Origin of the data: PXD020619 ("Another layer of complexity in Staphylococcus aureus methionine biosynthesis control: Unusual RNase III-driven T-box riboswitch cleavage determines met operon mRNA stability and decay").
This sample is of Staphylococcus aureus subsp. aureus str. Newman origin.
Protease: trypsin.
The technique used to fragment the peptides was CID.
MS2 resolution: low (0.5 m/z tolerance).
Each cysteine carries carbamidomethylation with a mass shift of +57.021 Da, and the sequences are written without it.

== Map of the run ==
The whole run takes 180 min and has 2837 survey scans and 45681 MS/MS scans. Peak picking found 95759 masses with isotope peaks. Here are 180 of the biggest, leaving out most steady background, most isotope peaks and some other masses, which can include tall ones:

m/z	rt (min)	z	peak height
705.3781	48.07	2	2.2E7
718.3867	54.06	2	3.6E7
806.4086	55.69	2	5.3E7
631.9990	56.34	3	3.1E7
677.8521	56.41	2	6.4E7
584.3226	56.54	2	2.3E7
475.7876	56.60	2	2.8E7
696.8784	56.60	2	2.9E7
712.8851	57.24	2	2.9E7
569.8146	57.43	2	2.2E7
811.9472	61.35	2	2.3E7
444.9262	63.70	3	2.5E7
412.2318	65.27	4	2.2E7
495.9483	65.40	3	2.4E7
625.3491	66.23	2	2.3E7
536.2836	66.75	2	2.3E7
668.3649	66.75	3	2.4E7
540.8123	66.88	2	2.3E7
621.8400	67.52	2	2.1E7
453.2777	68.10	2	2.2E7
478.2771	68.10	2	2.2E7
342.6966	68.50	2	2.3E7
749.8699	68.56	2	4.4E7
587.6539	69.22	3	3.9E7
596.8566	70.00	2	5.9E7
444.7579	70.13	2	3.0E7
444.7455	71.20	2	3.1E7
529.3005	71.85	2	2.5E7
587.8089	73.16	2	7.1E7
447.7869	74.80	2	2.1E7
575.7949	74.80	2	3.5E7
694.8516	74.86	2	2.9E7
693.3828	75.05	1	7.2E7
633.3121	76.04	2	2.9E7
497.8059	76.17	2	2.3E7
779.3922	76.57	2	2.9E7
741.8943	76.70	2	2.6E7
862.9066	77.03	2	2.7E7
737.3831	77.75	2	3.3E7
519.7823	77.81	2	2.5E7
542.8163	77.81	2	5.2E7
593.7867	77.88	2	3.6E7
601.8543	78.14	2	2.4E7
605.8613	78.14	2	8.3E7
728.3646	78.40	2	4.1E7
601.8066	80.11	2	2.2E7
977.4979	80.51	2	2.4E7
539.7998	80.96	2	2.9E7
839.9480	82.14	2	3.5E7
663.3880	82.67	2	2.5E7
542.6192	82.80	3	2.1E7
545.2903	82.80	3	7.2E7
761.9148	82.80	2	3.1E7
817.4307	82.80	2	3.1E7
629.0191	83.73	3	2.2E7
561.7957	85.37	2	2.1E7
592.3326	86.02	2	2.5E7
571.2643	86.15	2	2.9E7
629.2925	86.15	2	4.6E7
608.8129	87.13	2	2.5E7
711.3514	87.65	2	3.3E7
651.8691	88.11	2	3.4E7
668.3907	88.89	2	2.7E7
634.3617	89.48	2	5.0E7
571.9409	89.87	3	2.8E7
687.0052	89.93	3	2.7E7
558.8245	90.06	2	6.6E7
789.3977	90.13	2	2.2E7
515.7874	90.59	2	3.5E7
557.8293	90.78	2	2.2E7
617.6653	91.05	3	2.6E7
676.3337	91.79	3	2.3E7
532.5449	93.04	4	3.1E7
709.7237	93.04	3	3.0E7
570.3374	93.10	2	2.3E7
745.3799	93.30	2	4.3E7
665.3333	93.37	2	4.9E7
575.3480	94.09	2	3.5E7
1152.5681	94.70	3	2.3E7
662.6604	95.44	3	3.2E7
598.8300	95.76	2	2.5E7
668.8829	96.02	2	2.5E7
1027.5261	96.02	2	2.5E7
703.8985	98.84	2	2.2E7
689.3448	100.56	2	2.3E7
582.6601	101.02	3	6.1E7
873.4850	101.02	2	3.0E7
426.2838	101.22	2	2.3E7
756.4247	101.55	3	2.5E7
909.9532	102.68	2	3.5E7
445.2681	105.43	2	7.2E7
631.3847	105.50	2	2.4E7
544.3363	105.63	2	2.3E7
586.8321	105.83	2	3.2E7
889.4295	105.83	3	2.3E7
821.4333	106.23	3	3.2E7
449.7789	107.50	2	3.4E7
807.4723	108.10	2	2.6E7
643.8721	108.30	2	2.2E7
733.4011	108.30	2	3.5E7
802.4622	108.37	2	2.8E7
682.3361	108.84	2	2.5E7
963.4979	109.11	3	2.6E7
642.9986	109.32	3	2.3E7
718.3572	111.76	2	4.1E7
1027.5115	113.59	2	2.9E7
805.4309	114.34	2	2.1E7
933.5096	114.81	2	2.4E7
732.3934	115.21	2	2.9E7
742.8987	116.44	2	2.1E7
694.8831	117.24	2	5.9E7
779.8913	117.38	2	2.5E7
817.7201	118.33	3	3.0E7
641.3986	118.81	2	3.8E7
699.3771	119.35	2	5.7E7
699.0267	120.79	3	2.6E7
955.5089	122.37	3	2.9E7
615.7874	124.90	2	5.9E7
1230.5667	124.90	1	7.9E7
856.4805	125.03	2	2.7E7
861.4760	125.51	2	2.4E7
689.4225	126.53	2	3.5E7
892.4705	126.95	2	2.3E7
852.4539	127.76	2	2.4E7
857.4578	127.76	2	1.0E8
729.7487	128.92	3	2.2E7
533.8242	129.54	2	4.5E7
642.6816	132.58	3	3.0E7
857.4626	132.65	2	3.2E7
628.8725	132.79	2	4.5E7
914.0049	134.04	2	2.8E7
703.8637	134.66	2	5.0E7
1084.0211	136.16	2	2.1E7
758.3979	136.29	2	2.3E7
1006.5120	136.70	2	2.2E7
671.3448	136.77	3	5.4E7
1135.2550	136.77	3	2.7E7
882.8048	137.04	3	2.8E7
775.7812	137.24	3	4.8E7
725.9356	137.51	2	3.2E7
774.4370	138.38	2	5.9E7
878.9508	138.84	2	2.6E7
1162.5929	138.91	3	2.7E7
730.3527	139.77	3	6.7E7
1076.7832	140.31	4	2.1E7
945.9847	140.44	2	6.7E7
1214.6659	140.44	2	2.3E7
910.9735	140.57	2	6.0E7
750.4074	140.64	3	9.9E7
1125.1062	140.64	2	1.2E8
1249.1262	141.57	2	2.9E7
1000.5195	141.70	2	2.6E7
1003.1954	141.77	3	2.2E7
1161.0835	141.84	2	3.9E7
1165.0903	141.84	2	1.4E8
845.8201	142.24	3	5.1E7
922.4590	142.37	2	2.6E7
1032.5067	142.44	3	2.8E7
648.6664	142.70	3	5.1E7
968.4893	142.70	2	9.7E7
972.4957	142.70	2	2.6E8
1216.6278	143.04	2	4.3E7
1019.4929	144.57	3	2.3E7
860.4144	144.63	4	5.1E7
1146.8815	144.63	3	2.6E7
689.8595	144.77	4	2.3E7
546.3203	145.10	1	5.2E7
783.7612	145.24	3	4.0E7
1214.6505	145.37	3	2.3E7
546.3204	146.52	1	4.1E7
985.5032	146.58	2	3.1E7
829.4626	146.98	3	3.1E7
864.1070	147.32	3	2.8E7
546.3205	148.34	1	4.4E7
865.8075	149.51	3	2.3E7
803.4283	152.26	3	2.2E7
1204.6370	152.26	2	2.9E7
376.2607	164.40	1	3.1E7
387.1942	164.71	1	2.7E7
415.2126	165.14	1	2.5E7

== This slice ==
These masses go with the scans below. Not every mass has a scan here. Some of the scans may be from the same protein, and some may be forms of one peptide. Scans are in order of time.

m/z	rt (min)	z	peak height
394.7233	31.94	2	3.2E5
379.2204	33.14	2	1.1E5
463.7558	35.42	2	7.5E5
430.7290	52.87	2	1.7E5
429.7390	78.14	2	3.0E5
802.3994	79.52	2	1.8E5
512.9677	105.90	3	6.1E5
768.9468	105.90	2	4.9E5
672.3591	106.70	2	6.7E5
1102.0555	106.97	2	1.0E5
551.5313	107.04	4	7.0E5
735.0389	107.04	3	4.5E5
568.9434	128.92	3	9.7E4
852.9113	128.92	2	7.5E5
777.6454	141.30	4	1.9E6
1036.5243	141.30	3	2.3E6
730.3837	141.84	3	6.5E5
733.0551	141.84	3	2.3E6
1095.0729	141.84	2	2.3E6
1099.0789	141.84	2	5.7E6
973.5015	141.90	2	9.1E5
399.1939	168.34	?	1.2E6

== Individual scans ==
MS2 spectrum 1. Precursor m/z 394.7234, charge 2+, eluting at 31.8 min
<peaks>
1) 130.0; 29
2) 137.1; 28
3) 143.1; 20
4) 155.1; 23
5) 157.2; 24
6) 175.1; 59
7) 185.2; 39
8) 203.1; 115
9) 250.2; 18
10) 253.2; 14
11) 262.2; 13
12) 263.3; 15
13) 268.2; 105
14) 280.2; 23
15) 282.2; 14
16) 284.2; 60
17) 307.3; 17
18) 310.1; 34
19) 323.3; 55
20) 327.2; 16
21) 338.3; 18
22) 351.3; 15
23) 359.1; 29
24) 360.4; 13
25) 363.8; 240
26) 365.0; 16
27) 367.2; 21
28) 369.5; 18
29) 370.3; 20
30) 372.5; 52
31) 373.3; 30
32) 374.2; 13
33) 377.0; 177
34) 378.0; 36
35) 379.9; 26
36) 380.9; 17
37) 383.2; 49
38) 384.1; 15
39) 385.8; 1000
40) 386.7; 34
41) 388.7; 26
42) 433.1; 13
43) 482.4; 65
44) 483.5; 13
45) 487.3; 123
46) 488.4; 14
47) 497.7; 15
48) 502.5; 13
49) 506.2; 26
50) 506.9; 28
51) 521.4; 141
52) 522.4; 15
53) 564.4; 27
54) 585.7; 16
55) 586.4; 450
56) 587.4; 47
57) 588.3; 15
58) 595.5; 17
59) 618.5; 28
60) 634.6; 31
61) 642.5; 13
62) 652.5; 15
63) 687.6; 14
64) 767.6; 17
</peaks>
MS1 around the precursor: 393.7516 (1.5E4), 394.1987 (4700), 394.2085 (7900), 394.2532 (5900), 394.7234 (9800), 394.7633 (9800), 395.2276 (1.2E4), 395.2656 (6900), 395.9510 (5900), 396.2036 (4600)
Assigned peaks: 155.1 [y1 +K(+8)], 586.4 [y5], 203.1 [b2 +TT], 373.3 [b4 +VA], 137.1 [y1-H2O], 185.2 [b2-H2O], 175.1 [a2], 487.3 [y4 or b5], 385.8 [prec-H2O^2], 587.4 [y5 iso1]
Matches: {"TTVANFK(+8)": "95%"}
Source protein: ATP synthase subunit beta (atpD, A6QIU7)

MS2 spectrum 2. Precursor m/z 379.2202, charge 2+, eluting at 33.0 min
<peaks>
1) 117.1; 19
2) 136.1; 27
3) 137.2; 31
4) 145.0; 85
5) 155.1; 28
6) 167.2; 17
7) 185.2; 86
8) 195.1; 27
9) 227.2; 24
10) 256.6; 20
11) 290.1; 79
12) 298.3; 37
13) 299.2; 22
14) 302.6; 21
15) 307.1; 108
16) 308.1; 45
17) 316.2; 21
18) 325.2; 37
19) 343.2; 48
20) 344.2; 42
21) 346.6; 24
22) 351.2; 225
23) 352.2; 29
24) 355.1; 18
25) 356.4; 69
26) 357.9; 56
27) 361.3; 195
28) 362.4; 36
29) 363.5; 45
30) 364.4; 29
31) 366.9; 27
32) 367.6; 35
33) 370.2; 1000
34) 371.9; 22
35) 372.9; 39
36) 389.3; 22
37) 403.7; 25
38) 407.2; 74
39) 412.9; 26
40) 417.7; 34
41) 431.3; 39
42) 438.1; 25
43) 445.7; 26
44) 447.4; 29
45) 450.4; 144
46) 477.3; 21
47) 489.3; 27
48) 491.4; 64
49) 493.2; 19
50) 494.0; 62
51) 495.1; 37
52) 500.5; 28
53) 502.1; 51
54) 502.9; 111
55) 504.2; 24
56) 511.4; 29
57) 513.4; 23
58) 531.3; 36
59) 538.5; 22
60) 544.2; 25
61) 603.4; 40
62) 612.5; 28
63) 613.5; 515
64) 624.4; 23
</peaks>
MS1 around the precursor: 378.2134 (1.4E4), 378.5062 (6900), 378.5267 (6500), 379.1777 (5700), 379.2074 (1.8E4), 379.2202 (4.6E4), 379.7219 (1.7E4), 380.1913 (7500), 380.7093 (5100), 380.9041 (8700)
Assigned peaks: 155.1 [y1 +K(+8)], 351.2 [y3 +PV], 450.4 [y4 +V], 613.5 [y5 +Y], 307.1 [y5^2], 145.0 [b2 +GS], 407.2 [b4 +YV], 504.2 [b5 +P], 603.4 [b6 +V], 290.1 [b3-H2O], 117.1 [a2], 370.2 [prec-H2O^2], 136.1 [immonium Y], 352.2 [y3 iso1]
Matches: {"GSYVPVK(+8)": "98%"}
Source protein: ATP synthase subunit beta (atpD, A6QIU7)

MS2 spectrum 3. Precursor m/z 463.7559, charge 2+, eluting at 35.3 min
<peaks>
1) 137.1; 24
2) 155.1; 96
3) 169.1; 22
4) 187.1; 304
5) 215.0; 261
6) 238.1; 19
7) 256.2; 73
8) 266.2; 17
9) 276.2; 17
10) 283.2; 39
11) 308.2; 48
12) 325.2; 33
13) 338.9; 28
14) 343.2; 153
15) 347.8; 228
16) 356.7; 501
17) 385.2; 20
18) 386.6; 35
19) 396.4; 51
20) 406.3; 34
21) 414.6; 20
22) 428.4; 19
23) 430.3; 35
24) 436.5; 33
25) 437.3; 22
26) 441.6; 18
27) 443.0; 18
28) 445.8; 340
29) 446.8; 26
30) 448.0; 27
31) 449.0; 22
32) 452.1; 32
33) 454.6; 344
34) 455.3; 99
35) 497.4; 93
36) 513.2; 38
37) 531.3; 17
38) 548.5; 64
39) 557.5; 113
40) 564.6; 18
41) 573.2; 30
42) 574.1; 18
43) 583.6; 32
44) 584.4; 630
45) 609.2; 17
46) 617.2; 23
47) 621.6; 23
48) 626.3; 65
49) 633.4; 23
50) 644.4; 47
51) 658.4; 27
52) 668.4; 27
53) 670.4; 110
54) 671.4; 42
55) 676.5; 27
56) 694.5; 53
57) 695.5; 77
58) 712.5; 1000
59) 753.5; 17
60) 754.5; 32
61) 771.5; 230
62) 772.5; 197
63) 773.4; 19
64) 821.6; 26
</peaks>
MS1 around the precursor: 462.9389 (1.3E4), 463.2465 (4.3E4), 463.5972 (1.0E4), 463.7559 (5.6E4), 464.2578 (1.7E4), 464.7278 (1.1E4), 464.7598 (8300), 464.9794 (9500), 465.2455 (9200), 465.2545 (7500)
Assigned peaks: 155.1 [y1 +K(+8)], 283.2 [y2 +Q], 396.4 [y3 +L], 497.4 [y4 +T], 584.4 [y5 +S], 712.5 [y6 +Q], 356.7 [y6^2], 406.3 [y7^2 +V], 215.0 [b2 +DV], 343.2 [b3 +Q], 430.3 [b4 +S], 531.3 [b5 +T], 644.4 [b6 +L], 772.5 [b7 +Q], 137.1 [y1-H2O], 694.5 [y6-H2O], 695.5 [y6-NH3], 347.8 [y6-H2O^2], 325.2 [b3-H2O], 513.2 [b5-H2O], 626.3 [b6-H2O], 754.5 [b7-H2O], 187.1 [a2], 454.6 [prec-H2O^2], 773.4 [b7 iso1]
Matches: {"DVQSTLQK(+8)": "99%"}
Source protein: ATP synthase subunit beta (atpD, A6QIU7)

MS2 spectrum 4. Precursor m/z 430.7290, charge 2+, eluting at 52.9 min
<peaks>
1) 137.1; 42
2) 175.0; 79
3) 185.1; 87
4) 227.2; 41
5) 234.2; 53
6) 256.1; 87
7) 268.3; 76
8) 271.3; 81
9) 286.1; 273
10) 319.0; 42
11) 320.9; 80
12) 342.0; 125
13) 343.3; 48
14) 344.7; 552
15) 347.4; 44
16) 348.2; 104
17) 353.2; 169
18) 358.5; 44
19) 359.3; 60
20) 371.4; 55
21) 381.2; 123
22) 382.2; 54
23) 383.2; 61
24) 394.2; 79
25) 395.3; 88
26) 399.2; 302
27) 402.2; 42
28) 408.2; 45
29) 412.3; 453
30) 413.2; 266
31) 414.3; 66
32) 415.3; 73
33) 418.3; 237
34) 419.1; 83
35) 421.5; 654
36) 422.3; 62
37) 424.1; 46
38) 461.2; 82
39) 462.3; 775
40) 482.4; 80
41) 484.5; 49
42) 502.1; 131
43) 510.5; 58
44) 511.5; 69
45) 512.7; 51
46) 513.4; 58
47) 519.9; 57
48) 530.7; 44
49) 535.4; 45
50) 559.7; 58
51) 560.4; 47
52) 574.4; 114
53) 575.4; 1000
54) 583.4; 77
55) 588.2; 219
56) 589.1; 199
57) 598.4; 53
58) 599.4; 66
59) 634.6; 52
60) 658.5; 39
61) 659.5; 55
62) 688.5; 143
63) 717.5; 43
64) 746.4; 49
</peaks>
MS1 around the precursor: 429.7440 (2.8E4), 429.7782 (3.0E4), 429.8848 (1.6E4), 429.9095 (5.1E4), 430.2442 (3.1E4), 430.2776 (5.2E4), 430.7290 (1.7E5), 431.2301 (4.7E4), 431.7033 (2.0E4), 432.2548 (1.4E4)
Assigned peaks: 185.1 [y1 +R(+10)], 348.2 [y2 +Y], 462.3 [y3 +N], 575.4 [y4 +I], 688.5 [y5 +I], 344.7 [y5^2], 286.1 [b3 +GDI], 399.2 [b4 +I], 513.4 [b5 +N], 381.2 [b4-H2O], 421.5 [prec-H2O^2]
Matches: {"GDIINYR(+10)": "99%"}
Source protein: Cmp binding factor 1 (NWMN_1734, A0A0H3KHB0)

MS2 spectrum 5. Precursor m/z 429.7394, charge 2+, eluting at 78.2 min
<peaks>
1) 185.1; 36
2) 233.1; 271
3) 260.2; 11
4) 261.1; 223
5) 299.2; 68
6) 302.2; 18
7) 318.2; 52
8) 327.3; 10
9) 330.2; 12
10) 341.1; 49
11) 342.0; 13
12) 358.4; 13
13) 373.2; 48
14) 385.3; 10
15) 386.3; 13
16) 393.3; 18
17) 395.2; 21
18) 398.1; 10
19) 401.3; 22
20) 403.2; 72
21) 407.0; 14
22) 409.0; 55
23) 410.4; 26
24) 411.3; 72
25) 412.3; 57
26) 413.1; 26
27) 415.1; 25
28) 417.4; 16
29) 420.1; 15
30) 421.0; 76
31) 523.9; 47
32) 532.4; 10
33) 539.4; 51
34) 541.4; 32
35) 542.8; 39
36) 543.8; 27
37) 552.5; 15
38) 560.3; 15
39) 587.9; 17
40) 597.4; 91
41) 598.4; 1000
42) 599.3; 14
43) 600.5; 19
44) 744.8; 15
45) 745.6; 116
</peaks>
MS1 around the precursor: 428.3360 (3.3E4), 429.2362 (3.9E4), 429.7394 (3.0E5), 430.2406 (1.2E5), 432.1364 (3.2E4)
Assigned peaks: 185.1 [y1 +R(+10)], 299.2 [y2 +N], 541.4 [y4 +LE], 598.4 [y5 +G], 745.6 [y6 +F], 373.2 [y6^2], 261.1 [b2 +IF], 318.2 [b3 +G], 233.1 [a2], 403.2 [a4], 599.3 [y5 iso1]
Matches: {"IFGLENR(+10)": "99%"}
Source protein: Cmp binding factor 1 (NWMN_1734, A0A0H3KHB0)

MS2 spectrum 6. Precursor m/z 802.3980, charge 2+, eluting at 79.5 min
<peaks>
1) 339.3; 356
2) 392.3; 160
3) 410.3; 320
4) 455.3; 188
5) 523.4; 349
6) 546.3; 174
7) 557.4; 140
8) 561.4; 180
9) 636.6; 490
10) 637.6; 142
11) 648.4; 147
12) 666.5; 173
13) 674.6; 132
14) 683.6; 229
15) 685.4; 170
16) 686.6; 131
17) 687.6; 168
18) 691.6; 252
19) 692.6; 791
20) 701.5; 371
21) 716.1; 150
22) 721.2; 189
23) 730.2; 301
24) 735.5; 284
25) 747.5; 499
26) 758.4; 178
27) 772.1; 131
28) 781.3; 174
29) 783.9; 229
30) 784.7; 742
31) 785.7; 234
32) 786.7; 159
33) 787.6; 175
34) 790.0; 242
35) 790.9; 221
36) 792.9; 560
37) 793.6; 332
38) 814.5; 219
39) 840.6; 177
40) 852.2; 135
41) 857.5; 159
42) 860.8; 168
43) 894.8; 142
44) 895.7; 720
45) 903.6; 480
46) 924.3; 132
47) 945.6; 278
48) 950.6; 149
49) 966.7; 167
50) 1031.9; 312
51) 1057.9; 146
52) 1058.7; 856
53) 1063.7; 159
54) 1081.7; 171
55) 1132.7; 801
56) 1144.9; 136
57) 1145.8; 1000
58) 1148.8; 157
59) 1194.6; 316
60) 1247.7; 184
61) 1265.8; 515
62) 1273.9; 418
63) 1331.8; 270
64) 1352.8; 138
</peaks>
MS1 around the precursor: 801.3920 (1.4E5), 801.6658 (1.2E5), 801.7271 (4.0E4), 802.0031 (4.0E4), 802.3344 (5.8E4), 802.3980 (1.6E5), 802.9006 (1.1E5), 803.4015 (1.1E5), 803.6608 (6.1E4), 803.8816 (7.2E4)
Assigned peaks: 339.3 [y3 +SPK(+8)], 410.3 [y4 +A], 523.4 [y5 +I], 636.6 [y6 +L], 735.5 [y7 +V], 895.7 [y8 +C], 1058.7 [y9 +Y], 1145.8 [y10 +S], 1273.9 [y11 +Q], 701.5 [y12^2 +Q], 546.3 [b5], 1081.7 [b9], 1194.6 [b10 +I], 1265.8 [b11 +A], 1352.8 [b12 +S], 392.3 [y4-H2O], 691.6 [b6-H2O], 950.6 [b8-H2O], 1063.7 [b9-H2O], 1247.7 [b11-H2O], 793.6 [prec-H2O^2], 637.6 [y6 iso1]
Matches: {"SDQQSYCVLIASPK(+8)": "99%"}
Source protein: ATP-dependent DNA helicase RecG (recG, P64324)

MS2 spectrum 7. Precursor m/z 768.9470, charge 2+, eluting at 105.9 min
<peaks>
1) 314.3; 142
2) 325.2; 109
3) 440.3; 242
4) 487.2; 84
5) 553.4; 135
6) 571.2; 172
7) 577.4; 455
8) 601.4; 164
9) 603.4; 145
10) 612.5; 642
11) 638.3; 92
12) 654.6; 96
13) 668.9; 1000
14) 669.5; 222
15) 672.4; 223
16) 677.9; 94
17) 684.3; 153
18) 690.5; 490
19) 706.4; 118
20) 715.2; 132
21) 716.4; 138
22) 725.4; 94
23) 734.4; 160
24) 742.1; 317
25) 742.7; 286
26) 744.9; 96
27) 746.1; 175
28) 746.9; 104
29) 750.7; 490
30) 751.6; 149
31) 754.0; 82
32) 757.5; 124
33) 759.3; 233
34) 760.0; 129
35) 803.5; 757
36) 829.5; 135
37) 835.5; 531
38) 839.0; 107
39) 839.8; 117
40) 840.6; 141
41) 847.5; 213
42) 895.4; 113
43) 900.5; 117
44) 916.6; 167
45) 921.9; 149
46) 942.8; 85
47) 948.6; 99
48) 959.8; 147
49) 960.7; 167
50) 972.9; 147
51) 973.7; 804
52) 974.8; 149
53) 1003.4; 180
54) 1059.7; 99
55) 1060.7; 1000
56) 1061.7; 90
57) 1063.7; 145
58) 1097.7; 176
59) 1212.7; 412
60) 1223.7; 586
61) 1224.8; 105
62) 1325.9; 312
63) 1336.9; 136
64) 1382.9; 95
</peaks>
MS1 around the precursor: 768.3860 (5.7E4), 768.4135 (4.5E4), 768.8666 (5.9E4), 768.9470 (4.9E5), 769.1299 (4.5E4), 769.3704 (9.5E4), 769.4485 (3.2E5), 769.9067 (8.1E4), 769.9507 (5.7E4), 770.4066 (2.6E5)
Assigned peaks: 325.2 [y3 +IGK(+8)], 440.3 [y4 +D], 577.4 [y5 +H], 690.5 [y6 +L], 803.5 [y7 +I], 916.6 [y8 +I], 973.7 [y9 +G], 1060.7 [y10 +S], 1223.7 [y11 +Y], 612.5 [y11^2], 1336.9 [y12 +L], 668.9 [y12^2], 314.3 [b3 +SLL], 734.4 [b7], 847.5 [b8 +I], 960.7 [b9 +L], 1097.7 [b10 +H], 1212.7 [b11 +D], 1325.9 [b12 +I], 1382.9 [b13 +G], 672.4 [y6-H2O], 603.4 [b6-H2O], 829.5 [b8-H2O], 706.4 [a7], 760.0 [prec-H2O^2], 974.8 [y9 iso1], 1061.7 [y10 iso1], 1224.8 [y11 iso1]
Matches: {"SLLYSGIILHDIGK(+8)": "99%"}
Source protein: Cmp binding factor 1 (NWMN_1734, A0A0H3KHB0)

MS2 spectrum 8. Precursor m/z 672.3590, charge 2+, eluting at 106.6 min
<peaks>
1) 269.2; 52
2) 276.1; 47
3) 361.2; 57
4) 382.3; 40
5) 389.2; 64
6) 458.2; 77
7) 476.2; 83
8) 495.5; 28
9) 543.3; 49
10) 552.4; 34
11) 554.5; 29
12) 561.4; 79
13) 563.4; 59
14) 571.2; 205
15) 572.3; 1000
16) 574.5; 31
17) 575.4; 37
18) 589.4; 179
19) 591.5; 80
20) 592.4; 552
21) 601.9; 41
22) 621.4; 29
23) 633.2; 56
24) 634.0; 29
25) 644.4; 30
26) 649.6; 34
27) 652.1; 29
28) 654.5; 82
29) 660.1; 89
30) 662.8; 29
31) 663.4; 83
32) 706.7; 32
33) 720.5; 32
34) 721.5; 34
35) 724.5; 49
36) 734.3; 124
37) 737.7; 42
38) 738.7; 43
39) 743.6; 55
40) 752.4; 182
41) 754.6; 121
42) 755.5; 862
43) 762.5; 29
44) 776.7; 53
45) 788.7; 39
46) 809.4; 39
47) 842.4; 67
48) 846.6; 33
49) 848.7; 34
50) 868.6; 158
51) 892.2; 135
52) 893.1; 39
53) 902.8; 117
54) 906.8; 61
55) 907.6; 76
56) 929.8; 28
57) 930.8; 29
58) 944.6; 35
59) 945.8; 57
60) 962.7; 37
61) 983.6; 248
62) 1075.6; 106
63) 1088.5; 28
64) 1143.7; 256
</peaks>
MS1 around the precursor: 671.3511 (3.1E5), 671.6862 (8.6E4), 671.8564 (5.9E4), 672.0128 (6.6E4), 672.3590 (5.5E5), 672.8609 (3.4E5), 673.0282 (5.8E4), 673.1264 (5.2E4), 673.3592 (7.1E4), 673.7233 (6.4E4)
Assigned peaks: 269.2 [y2 +NK(+8)], 382.3 [y3 +L], 495.5 [y4 +L], 592.4 [y5 +P], 755.5 [y6 +Y], 868.6 [y7 +I], 983.6 [y8 +D], 1143.7 [y9 +C], 572.3 [y9^2], 361.2 [b3 +SIC], 476.2 [b4 +D], 589.4 [b5 +I], 752.4 [b6 +Y], 1075.6 [b9 +PLL], 575.4 [y5-NH3], 458.2 [b4-H2O], 571.2 [b5-H2O], 734.3 [b6-H2O], 944.6 [b8-H2O], 663.4 [prec-H2O^2]
Matches: {"SICDIYPLLNK(+8)": "99%"}
Source protein: Cmp binding factor 1 (NWMN_1734, A0A0H3KHB0)

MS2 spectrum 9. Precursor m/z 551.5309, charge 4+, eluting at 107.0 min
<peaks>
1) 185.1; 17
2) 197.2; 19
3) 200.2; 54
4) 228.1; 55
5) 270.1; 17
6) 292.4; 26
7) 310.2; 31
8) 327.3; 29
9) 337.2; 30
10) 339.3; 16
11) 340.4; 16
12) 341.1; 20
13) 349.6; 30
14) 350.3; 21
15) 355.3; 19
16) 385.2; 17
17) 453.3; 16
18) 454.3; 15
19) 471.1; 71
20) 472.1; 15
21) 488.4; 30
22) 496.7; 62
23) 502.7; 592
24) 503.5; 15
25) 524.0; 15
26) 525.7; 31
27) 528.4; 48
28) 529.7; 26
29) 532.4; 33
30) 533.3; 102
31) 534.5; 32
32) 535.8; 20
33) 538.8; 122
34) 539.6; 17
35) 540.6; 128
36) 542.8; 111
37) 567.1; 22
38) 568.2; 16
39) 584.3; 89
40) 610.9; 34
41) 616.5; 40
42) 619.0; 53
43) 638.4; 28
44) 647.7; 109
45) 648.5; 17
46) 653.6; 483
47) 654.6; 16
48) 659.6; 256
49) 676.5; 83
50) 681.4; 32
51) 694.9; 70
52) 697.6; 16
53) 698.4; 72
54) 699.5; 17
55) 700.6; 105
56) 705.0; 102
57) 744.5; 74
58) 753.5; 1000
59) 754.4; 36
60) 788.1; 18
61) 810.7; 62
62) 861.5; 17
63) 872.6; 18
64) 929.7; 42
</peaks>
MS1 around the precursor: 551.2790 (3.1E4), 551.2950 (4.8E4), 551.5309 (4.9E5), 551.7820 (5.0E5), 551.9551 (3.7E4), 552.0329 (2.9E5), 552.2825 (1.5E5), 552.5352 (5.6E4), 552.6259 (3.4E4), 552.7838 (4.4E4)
Assigned peaks: 619.0 [y10^2], 676.5 [y11^2 +D], 705.0 [y12^2 +G], 753.5 [y13^2 +P], 502.7 [y13^3], 810.7 [y14^2 +N], 540.6 [y14^3], 659.6 [y17^3 +ENL], 228.1 [b2 +NI], 471.1 [b4 +EN], 584.3 [b5 +L], 698.4 [b6 +N], 653.6 [y17-H2O^3], 681.4 [b6-NH3], 200.2 [a2], 472.1 [b4 iso1], 699.5 [b6 iso1]
Matches: {"NIENLNPGDSVDHFFLVHK(+8)": "99%"}
Source protein: Cmp binding factor 1 (NWMN_1734, A0A0H3KHB0)

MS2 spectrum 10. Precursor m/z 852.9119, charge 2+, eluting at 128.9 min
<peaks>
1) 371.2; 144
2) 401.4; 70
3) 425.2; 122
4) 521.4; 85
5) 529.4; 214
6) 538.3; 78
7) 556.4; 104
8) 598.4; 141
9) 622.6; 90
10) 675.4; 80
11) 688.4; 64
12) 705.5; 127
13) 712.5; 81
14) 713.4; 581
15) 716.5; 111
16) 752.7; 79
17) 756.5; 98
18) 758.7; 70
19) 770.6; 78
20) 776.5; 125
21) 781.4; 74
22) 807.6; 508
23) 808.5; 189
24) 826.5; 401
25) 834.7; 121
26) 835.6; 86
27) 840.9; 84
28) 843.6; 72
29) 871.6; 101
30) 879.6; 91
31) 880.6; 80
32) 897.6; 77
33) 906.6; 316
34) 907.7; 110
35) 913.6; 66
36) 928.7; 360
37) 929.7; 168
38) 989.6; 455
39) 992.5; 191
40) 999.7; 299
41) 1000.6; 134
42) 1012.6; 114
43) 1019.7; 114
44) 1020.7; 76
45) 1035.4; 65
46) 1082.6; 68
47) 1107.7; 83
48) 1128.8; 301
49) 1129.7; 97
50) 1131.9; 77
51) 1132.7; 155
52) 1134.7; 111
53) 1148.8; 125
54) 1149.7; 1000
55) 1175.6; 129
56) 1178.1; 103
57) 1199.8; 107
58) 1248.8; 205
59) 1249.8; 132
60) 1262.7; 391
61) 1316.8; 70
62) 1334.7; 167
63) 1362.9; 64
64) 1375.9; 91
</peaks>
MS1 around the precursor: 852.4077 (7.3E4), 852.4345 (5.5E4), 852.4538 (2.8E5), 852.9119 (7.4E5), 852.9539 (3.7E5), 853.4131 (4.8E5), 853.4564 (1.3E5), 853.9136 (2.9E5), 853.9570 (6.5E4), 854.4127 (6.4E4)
Assigned peaks: 371.2 [y3 +DAR(+10)], 598.4 [y5 +NI], 713.4 [y6 +D], 826.5 [y7 +I], 989.6 [y8 +Y], 1149.7 [y9 +C], 1262.7 [y10 +L], 1375.9 [y11 +I], 556.4 [b5], 716.5 [b6 +C], 879.6 [b7 +Y], 992.5 [b8 +I], 1107.7 [b9 +D], 1334.7 [b11 +NI], 425.2 [b4-H2O], 538.3 [b5-H2O], 1316.8 [b11-H2O], 688.4 [a6]
Matches: {"EAEILCYIDNIDAR(+10)": "99%"}
Source protein: Cmp binding factor 1 (NWMN_1734, A0A0H3KHB0)

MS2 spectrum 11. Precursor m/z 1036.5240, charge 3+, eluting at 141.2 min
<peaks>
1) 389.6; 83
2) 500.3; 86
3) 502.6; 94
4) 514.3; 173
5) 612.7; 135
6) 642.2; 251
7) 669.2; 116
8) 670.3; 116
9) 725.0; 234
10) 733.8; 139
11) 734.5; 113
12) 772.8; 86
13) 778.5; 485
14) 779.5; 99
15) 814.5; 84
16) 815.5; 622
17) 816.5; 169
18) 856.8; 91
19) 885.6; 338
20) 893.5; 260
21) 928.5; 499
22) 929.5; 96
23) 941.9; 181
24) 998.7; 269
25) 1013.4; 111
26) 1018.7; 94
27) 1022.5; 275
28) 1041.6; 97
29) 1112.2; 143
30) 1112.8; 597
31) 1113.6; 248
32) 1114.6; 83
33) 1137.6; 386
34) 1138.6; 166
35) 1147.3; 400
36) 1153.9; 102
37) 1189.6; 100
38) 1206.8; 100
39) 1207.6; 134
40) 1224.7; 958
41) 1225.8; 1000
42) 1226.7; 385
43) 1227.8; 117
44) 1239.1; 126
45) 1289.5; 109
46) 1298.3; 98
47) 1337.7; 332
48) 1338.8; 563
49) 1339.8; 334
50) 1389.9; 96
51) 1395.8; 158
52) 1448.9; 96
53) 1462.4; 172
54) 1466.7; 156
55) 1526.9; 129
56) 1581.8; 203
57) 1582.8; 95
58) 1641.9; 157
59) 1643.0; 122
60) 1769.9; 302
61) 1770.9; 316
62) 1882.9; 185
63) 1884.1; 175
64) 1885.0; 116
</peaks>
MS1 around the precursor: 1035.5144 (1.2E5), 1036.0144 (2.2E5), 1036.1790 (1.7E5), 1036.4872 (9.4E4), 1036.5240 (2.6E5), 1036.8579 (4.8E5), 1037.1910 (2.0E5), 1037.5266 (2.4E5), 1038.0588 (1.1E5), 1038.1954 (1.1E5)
Assigned peaks: 514.3 [y4], 778.5 [y6 +K(+8)Q], 893.5 [y7 +D], 1022.5 [y8 +E], 1137.6 [y9 +D], 1224.7 [y10 +S], 1337.7 [y11 +L], 1466.7 [y12 +E], 1581.8 [y13 +D], 856.8 [y14^2 +M], 1769.9 [y15 +G], 885.6 [y15^2], 1882.9 [y16 +L], 998.7 [y17^2 +I], 1147.3 [y20^2 +IIA], 1389.9 [y24^2], 815.5 [b6], 928.5 [b7 +I], 1041.6 [b8 +I], 1112.8 [b9 +A], 1225.8 [b10 +I], 1338.8 [b11 +L], 1395.8 [b12 +G], 1526.9 [b13 +M], 1641.9 [b14 +D], 1462.4 [b25^2], 1207.6 [y10-NH3 or b10-H2O], 779.5 [y6 iso1], 816.5 [b6 iso1], 929.5 [b7 iso1], 1113.6 [b9 iso1], 1138.6 [y9 iso1], 1226.7 [b10 iso1], 1339.8 [b11 iso1], 1582.8 [y13 iso1], 1643.0 [b14 iso1]
Matches: {"YR(+10)ELQDIIAILGMDELSDEDK(+8)QTVER(+10)": "99%"}
Source protein: ATP synthase subunit beta (atpD, A6QIU7)

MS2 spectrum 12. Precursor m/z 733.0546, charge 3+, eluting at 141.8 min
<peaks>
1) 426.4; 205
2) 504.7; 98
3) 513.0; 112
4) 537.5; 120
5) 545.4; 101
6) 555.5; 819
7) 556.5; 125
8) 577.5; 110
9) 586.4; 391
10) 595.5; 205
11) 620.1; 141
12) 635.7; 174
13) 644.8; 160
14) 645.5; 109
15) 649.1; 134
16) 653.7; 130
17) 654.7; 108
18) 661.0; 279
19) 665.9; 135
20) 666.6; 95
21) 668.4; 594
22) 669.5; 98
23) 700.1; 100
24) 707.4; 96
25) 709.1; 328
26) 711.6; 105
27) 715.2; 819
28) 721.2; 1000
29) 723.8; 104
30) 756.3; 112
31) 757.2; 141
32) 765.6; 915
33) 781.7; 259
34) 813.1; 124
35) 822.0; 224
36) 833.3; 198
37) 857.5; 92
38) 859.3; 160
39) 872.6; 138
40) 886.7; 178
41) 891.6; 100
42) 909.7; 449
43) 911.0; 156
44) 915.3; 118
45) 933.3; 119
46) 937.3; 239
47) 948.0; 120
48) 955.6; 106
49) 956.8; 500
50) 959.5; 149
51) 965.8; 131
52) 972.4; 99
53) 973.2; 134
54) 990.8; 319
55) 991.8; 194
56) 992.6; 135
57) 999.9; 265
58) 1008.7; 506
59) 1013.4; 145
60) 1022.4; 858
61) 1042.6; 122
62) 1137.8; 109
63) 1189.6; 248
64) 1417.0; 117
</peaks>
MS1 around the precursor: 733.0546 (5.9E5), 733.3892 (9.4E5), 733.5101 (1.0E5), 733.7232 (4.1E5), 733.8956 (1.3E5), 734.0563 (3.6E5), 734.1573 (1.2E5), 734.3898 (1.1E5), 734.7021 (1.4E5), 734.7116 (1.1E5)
Assigned peaks: 426.4 [y4], 555.5 [y5 +E], 668.4 [y6 +L], 781.7 [y7 +I], 909.7 [y8 +Q], 1008.7 [y9 +V], 1137.8 [y10 +E], 620.1 [y11^2 +T], 999.9 [y18^2], 872.6 [b8], 959.5 [b9 +S], 1189.6 [b11 +TE], 595.5 [b11^2], 709.1 [b13^2 +VQ], 765.6 [b14^2 +I], 822.0 [b15^2 +L], 886.7 [b16^2 +E], 937.3 [b17^2 +T], 965.8 [b18^2 +G], 1022.4 [b19^2 +I], 1042.6 [b10-H2O], 586.4 [b11-H2O^2], 700.1 [b13-H2O^2], 813.1 [b15-H2O^2], 956.8 [b18-H2O^2], 556.5 [y5 iso1], 669.5 [y6 iso1]
Matches: {"QAPAFDELSTEVQILETGIK(+8)": "99%"}
Source protein: ATP synthase subunit beta (atpD, A6QIU7)

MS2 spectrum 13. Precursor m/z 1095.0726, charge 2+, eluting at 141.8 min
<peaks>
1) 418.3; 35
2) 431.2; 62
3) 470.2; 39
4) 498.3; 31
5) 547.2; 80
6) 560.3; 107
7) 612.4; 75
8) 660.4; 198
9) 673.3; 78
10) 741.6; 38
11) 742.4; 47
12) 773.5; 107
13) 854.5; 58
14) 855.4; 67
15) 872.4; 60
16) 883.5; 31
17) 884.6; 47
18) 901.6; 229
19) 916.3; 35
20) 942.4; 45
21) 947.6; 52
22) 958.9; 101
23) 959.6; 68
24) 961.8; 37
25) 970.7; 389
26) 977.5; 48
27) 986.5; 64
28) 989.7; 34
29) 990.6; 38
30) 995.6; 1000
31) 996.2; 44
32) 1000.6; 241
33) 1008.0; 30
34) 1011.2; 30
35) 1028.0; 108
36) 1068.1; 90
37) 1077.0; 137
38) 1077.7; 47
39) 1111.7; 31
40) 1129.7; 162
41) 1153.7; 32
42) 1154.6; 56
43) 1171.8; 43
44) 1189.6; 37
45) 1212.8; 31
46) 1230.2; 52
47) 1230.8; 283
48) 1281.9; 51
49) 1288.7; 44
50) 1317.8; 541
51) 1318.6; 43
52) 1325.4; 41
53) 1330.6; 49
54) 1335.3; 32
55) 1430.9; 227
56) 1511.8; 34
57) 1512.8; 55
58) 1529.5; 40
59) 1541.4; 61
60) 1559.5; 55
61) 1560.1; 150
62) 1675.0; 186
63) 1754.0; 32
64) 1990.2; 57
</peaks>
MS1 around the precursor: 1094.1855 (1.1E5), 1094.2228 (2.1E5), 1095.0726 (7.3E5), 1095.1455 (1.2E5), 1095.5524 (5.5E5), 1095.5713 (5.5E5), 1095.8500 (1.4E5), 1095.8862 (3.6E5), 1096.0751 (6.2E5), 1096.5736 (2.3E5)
Relative to scan 12, this peptide measures about 8.01 Da lighter. Shared peaks include that scan's b8, b9 and b11. Moved by the same mass: scan 12's y4 to 418.3, y5 to 547.2, y6 to 660.4, y7 to 773.5, y8 to 901.6.
Assigned peaks: 418.3 [y4], 547.2 [y5 +E], 660.4 [y6 +L], 773.5 [y7 +I], 901.6 [y8 +Q], 1000.6 [y9 +V], 1129.7 [y10 +E], 1230.8 [y11 +T], 1317.8 [y12 +S], 1430.9 [y13 +L], 1675.0 [y15 +DE], 995.6 [y18^2 +PAF], 872.4 [b8], 959.6 [b9 +S], 1189.6 [b11 +TE], 1288.7 [b12 +V], 883.5 [y8-H2O], 884.6 [y8-NH3], 1111.7 [y10-H2O], 1212.8 [y11-H2O], 986.5 [y18-H2O^2], 498.3 [b5-NH3], 612.4 [b6-H2O], 742.4 [b7-NH3], 854.5 [b8-H2O], 855.4 [b8-NH3], 942.4 [b9-NH3], 1511.8 [b14-H2O], 1512.8 [b14-NH3], 1754.0 [b16-H2O], 1318.6 [y12 iso1]
Matches: {"QAPAFDELSTEVQILETGIK": "99%"}
Source protein: ATP synthase subunit beta (atpD, A6QIU7)

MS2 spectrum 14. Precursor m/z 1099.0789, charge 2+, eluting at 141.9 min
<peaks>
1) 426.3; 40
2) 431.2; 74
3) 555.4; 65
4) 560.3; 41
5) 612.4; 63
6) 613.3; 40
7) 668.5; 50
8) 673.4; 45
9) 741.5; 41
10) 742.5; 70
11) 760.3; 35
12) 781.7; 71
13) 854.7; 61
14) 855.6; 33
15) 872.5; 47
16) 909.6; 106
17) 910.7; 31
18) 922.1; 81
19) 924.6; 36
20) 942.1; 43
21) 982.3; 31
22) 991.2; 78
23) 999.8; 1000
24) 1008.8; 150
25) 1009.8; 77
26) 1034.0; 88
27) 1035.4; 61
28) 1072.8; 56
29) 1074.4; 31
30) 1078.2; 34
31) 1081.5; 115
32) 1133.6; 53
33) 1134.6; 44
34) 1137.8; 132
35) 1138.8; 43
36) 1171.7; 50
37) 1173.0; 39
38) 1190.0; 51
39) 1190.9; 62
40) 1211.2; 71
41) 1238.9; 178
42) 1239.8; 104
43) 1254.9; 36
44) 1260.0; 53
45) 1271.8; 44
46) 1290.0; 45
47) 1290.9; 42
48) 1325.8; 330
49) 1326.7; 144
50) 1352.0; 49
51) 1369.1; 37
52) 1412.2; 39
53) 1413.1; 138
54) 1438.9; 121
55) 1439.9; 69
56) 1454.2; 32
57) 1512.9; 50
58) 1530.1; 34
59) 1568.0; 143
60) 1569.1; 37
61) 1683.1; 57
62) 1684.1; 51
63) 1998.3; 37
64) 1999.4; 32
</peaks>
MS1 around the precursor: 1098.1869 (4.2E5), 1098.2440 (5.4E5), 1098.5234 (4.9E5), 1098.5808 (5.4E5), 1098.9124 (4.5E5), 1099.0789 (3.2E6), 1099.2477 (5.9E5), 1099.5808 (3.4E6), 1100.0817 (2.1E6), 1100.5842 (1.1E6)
The same neutral mass as scan 12, at another charge and at about the same time. Recurring here: scan 12's y4, y5, y6, y7, y8, y9, y10 and y18^2.
Assigned peaks: 426.3 [y4], 555.4 [y5 +E], 668.5 [y6 +L], 781.7 [y7 +I], 909.6 [y8 +Q], 1008.8 [y9 +V], 1137.8 [y10 +E], 1238.9 [y11 +T], 1325.8 [y12 +S], 1438.9 [y13 +L], 1568.0 [y14 +E], 1683.1 [y15 +D], 1998.3 [y18 +PAF], 999.8 [y18^2], 1035.4 [y19^2 +A], 872.5 [b8], 942.1 [y17-H2O^2], 612.4 [b6-H2O], 741.5 [b7-H2O], 742.5 [b7-NH3], 1171.7 [b11-H2O], 1271.8 [b12-NH3], 1512.9 [b14-NH3], 910.7 [y8 iso1], 1009.8 [y9 iso1], 1138.8 [y10 iso1], 1239.8 [y11 iso1], 1326.7 [y12 iso1], 1439.9 [y13 iso1], 1569.1 [y14 iso1], 1684.1 [y15 iso1], 1999.4 [y18 iso1]
Matches: {"QAPAFDELSTEVQILETGIK(+8)": "99%"}
Source protein: ATP synthase subunit beta (atpD, A6QIU7)

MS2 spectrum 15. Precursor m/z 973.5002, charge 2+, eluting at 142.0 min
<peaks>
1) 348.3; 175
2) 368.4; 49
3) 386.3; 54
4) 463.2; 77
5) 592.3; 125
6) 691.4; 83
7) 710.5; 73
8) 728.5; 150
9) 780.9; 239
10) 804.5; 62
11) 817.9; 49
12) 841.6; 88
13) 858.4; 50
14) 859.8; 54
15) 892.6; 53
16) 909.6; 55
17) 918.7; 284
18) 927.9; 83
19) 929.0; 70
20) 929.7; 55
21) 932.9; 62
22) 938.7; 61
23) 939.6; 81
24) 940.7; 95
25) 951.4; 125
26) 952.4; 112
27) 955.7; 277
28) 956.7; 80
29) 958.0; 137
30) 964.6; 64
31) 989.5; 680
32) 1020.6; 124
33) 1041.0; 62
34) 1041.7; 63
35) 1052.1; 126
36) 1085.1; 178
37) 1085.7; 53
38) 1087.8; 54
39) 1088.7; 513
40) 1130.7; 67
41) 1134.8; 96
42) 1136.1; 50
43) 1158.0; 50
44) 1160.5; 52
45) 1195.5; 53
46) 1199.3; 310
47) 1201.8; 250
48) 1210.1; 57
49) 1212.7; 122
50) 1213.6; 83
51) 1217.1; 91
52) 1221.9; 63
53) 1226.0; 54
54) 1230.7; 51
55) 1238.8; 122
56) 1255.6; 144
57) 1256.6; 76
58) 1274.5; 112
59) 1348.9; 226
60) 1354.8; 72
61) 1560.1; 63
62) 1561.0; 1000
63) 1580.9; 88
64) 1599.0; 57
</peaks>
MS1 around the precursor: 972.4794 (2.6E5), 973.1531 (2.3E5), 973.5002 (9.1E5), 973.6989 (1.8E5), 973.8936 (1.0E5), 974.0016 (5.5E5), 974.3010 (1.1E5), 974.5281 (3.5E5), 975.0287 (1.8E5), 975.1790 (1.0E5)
Assigned peaks: 348.3 [y2 +YR(+10)], 463.2 [y3 +D], 592.3 [y4 +E], 691.4 [y5 +V], 804.5 [y6 +L], 918.7 [y7 +N], 989.5 [y8 +A], 1088.7 [y9 +V], 1201.8 [y10 +L], 1348.9 [y11 +F], 1561.0 [y13 +PD], 780.9 [y13^2], 909.6 [y16^2 +SGL], 386.3 [b4], 858.4 [b8], 1255.6 [b12], 1354.8 [b13 +V], 1599.0 [b15 +ED], 368.4 [b4-H2O], 728.5 [b7-NH3], 841.6 [b8-NH3], 939.6 [b9-H2O], 940.7 [b9-NH3], 1238.8 [b12-NH3], 1580.9 [b15-H2O], 929.7 [a9], 964.6 [prec-H2O^2], 1256.6 [b12 iso1]
Matches: {"QSGLPDFLVANLVEDYR(+10)": "99%"}
Source protein: ATP-dependent DNA helicase RecG (recG, P64324)

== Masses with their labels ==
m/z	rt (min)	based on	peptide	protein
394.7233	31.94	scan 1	TTVANFK(+8)	atpD
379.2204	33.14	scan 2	GSYVPVK(+8)	atpD
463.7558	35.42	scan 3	DVQSTLQK(+8)	atpD
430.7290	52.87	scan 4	GDIINYR(+10)	Cmp binding factor 1 (A0A0H3KHB0)
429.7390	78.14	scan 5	IFGLENR(+10)	Cmp binding factor 1 (A0A0H3KHB0)
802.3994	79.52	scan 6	SDQQSYCVLIASPK(+8)	recG
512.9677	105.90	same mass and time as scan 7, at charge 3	SLLYSGIILHDIGK(+8)	Cmp binding factor 1 (A0A0H3KHB0)
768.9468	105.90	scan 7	SLLYSGIILHDIGK(+8)	Cmp binding factor 1 (A0A0H3KHB0)
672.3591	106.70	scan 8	SICDIYPLLNK(+8)	Cmp binding factor 1 (A0A0H3KHB0)
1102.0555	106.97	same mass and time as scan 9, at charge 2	NIENLNPGDSVDHFFLVHK(+8)	Cmp binding factor 1 (A0A0H3KHB0)
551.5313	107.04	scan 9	NIENLNPGDSVDHFFLVHK(+8)	Cmp binding factor 1 (A0A0H3KHB0)
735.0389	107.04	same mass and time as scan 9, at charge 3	NIENLNPGDSVDHFFLVHK(+8)	Cmp binding factor 1 (A0A0H3KHB0)
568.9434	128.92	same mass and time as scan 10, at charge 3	EAEILCYIDNIDAR(+10)	Cmp binding factor 1 (A0A0H3KHB0)
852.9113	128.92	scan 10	EAEILCYIDNIDAR(+10)	Cmp binding factor 1 (A0A0H3KHB0)
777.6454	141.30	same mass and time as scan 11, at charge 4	YR(+10)ELQDIIAILGMDELSDEDK(+8)QTVER(+10)	atpD
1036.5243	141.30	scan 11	YR(+10)ELQDIIAILGMDELSDEDK(+8)QTVER(+10)	atpD
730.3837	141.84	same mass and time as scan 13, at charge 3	QAPAFDELSTEVQILETGIK	atpD
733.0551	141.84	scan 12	QAPAFDELSTEVQILETGIK(+8)	atpD
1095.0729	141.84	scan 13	QAPAFDELSTEVQILETGIK	atpD
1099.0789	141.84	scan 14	QAPAFDELSTEVQILETGIK(+8)	atpD
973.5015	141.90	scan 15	QSGLPDFLVANLVEDYR(+10)	recG
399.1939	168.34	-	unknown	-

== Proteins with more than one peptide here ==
- Scans 1, 2, 3, 11, 12, 13 and 14: 5 peptides of ATP synthase subunit beta (atpD, A6QIU7). These scans cover residues 118-137, 366-399 and 422-435 of its 470 residues.
- Scans 4, 5, 7, 8, 9 and 10: 6 peptides of Cmp binding factor 1 (NWMN_1734, A0A0H3KHB0). These scans cover residues 3-21, 70-76, 172-196, 265-278 and 298-304 of its 313 residues.
- Scans 6 and 15: 2 peptides of ATP-dependent DNA helicase RecG (recG, P64324). These scans cover residues 579-592 and 630-646 of its 686 residues.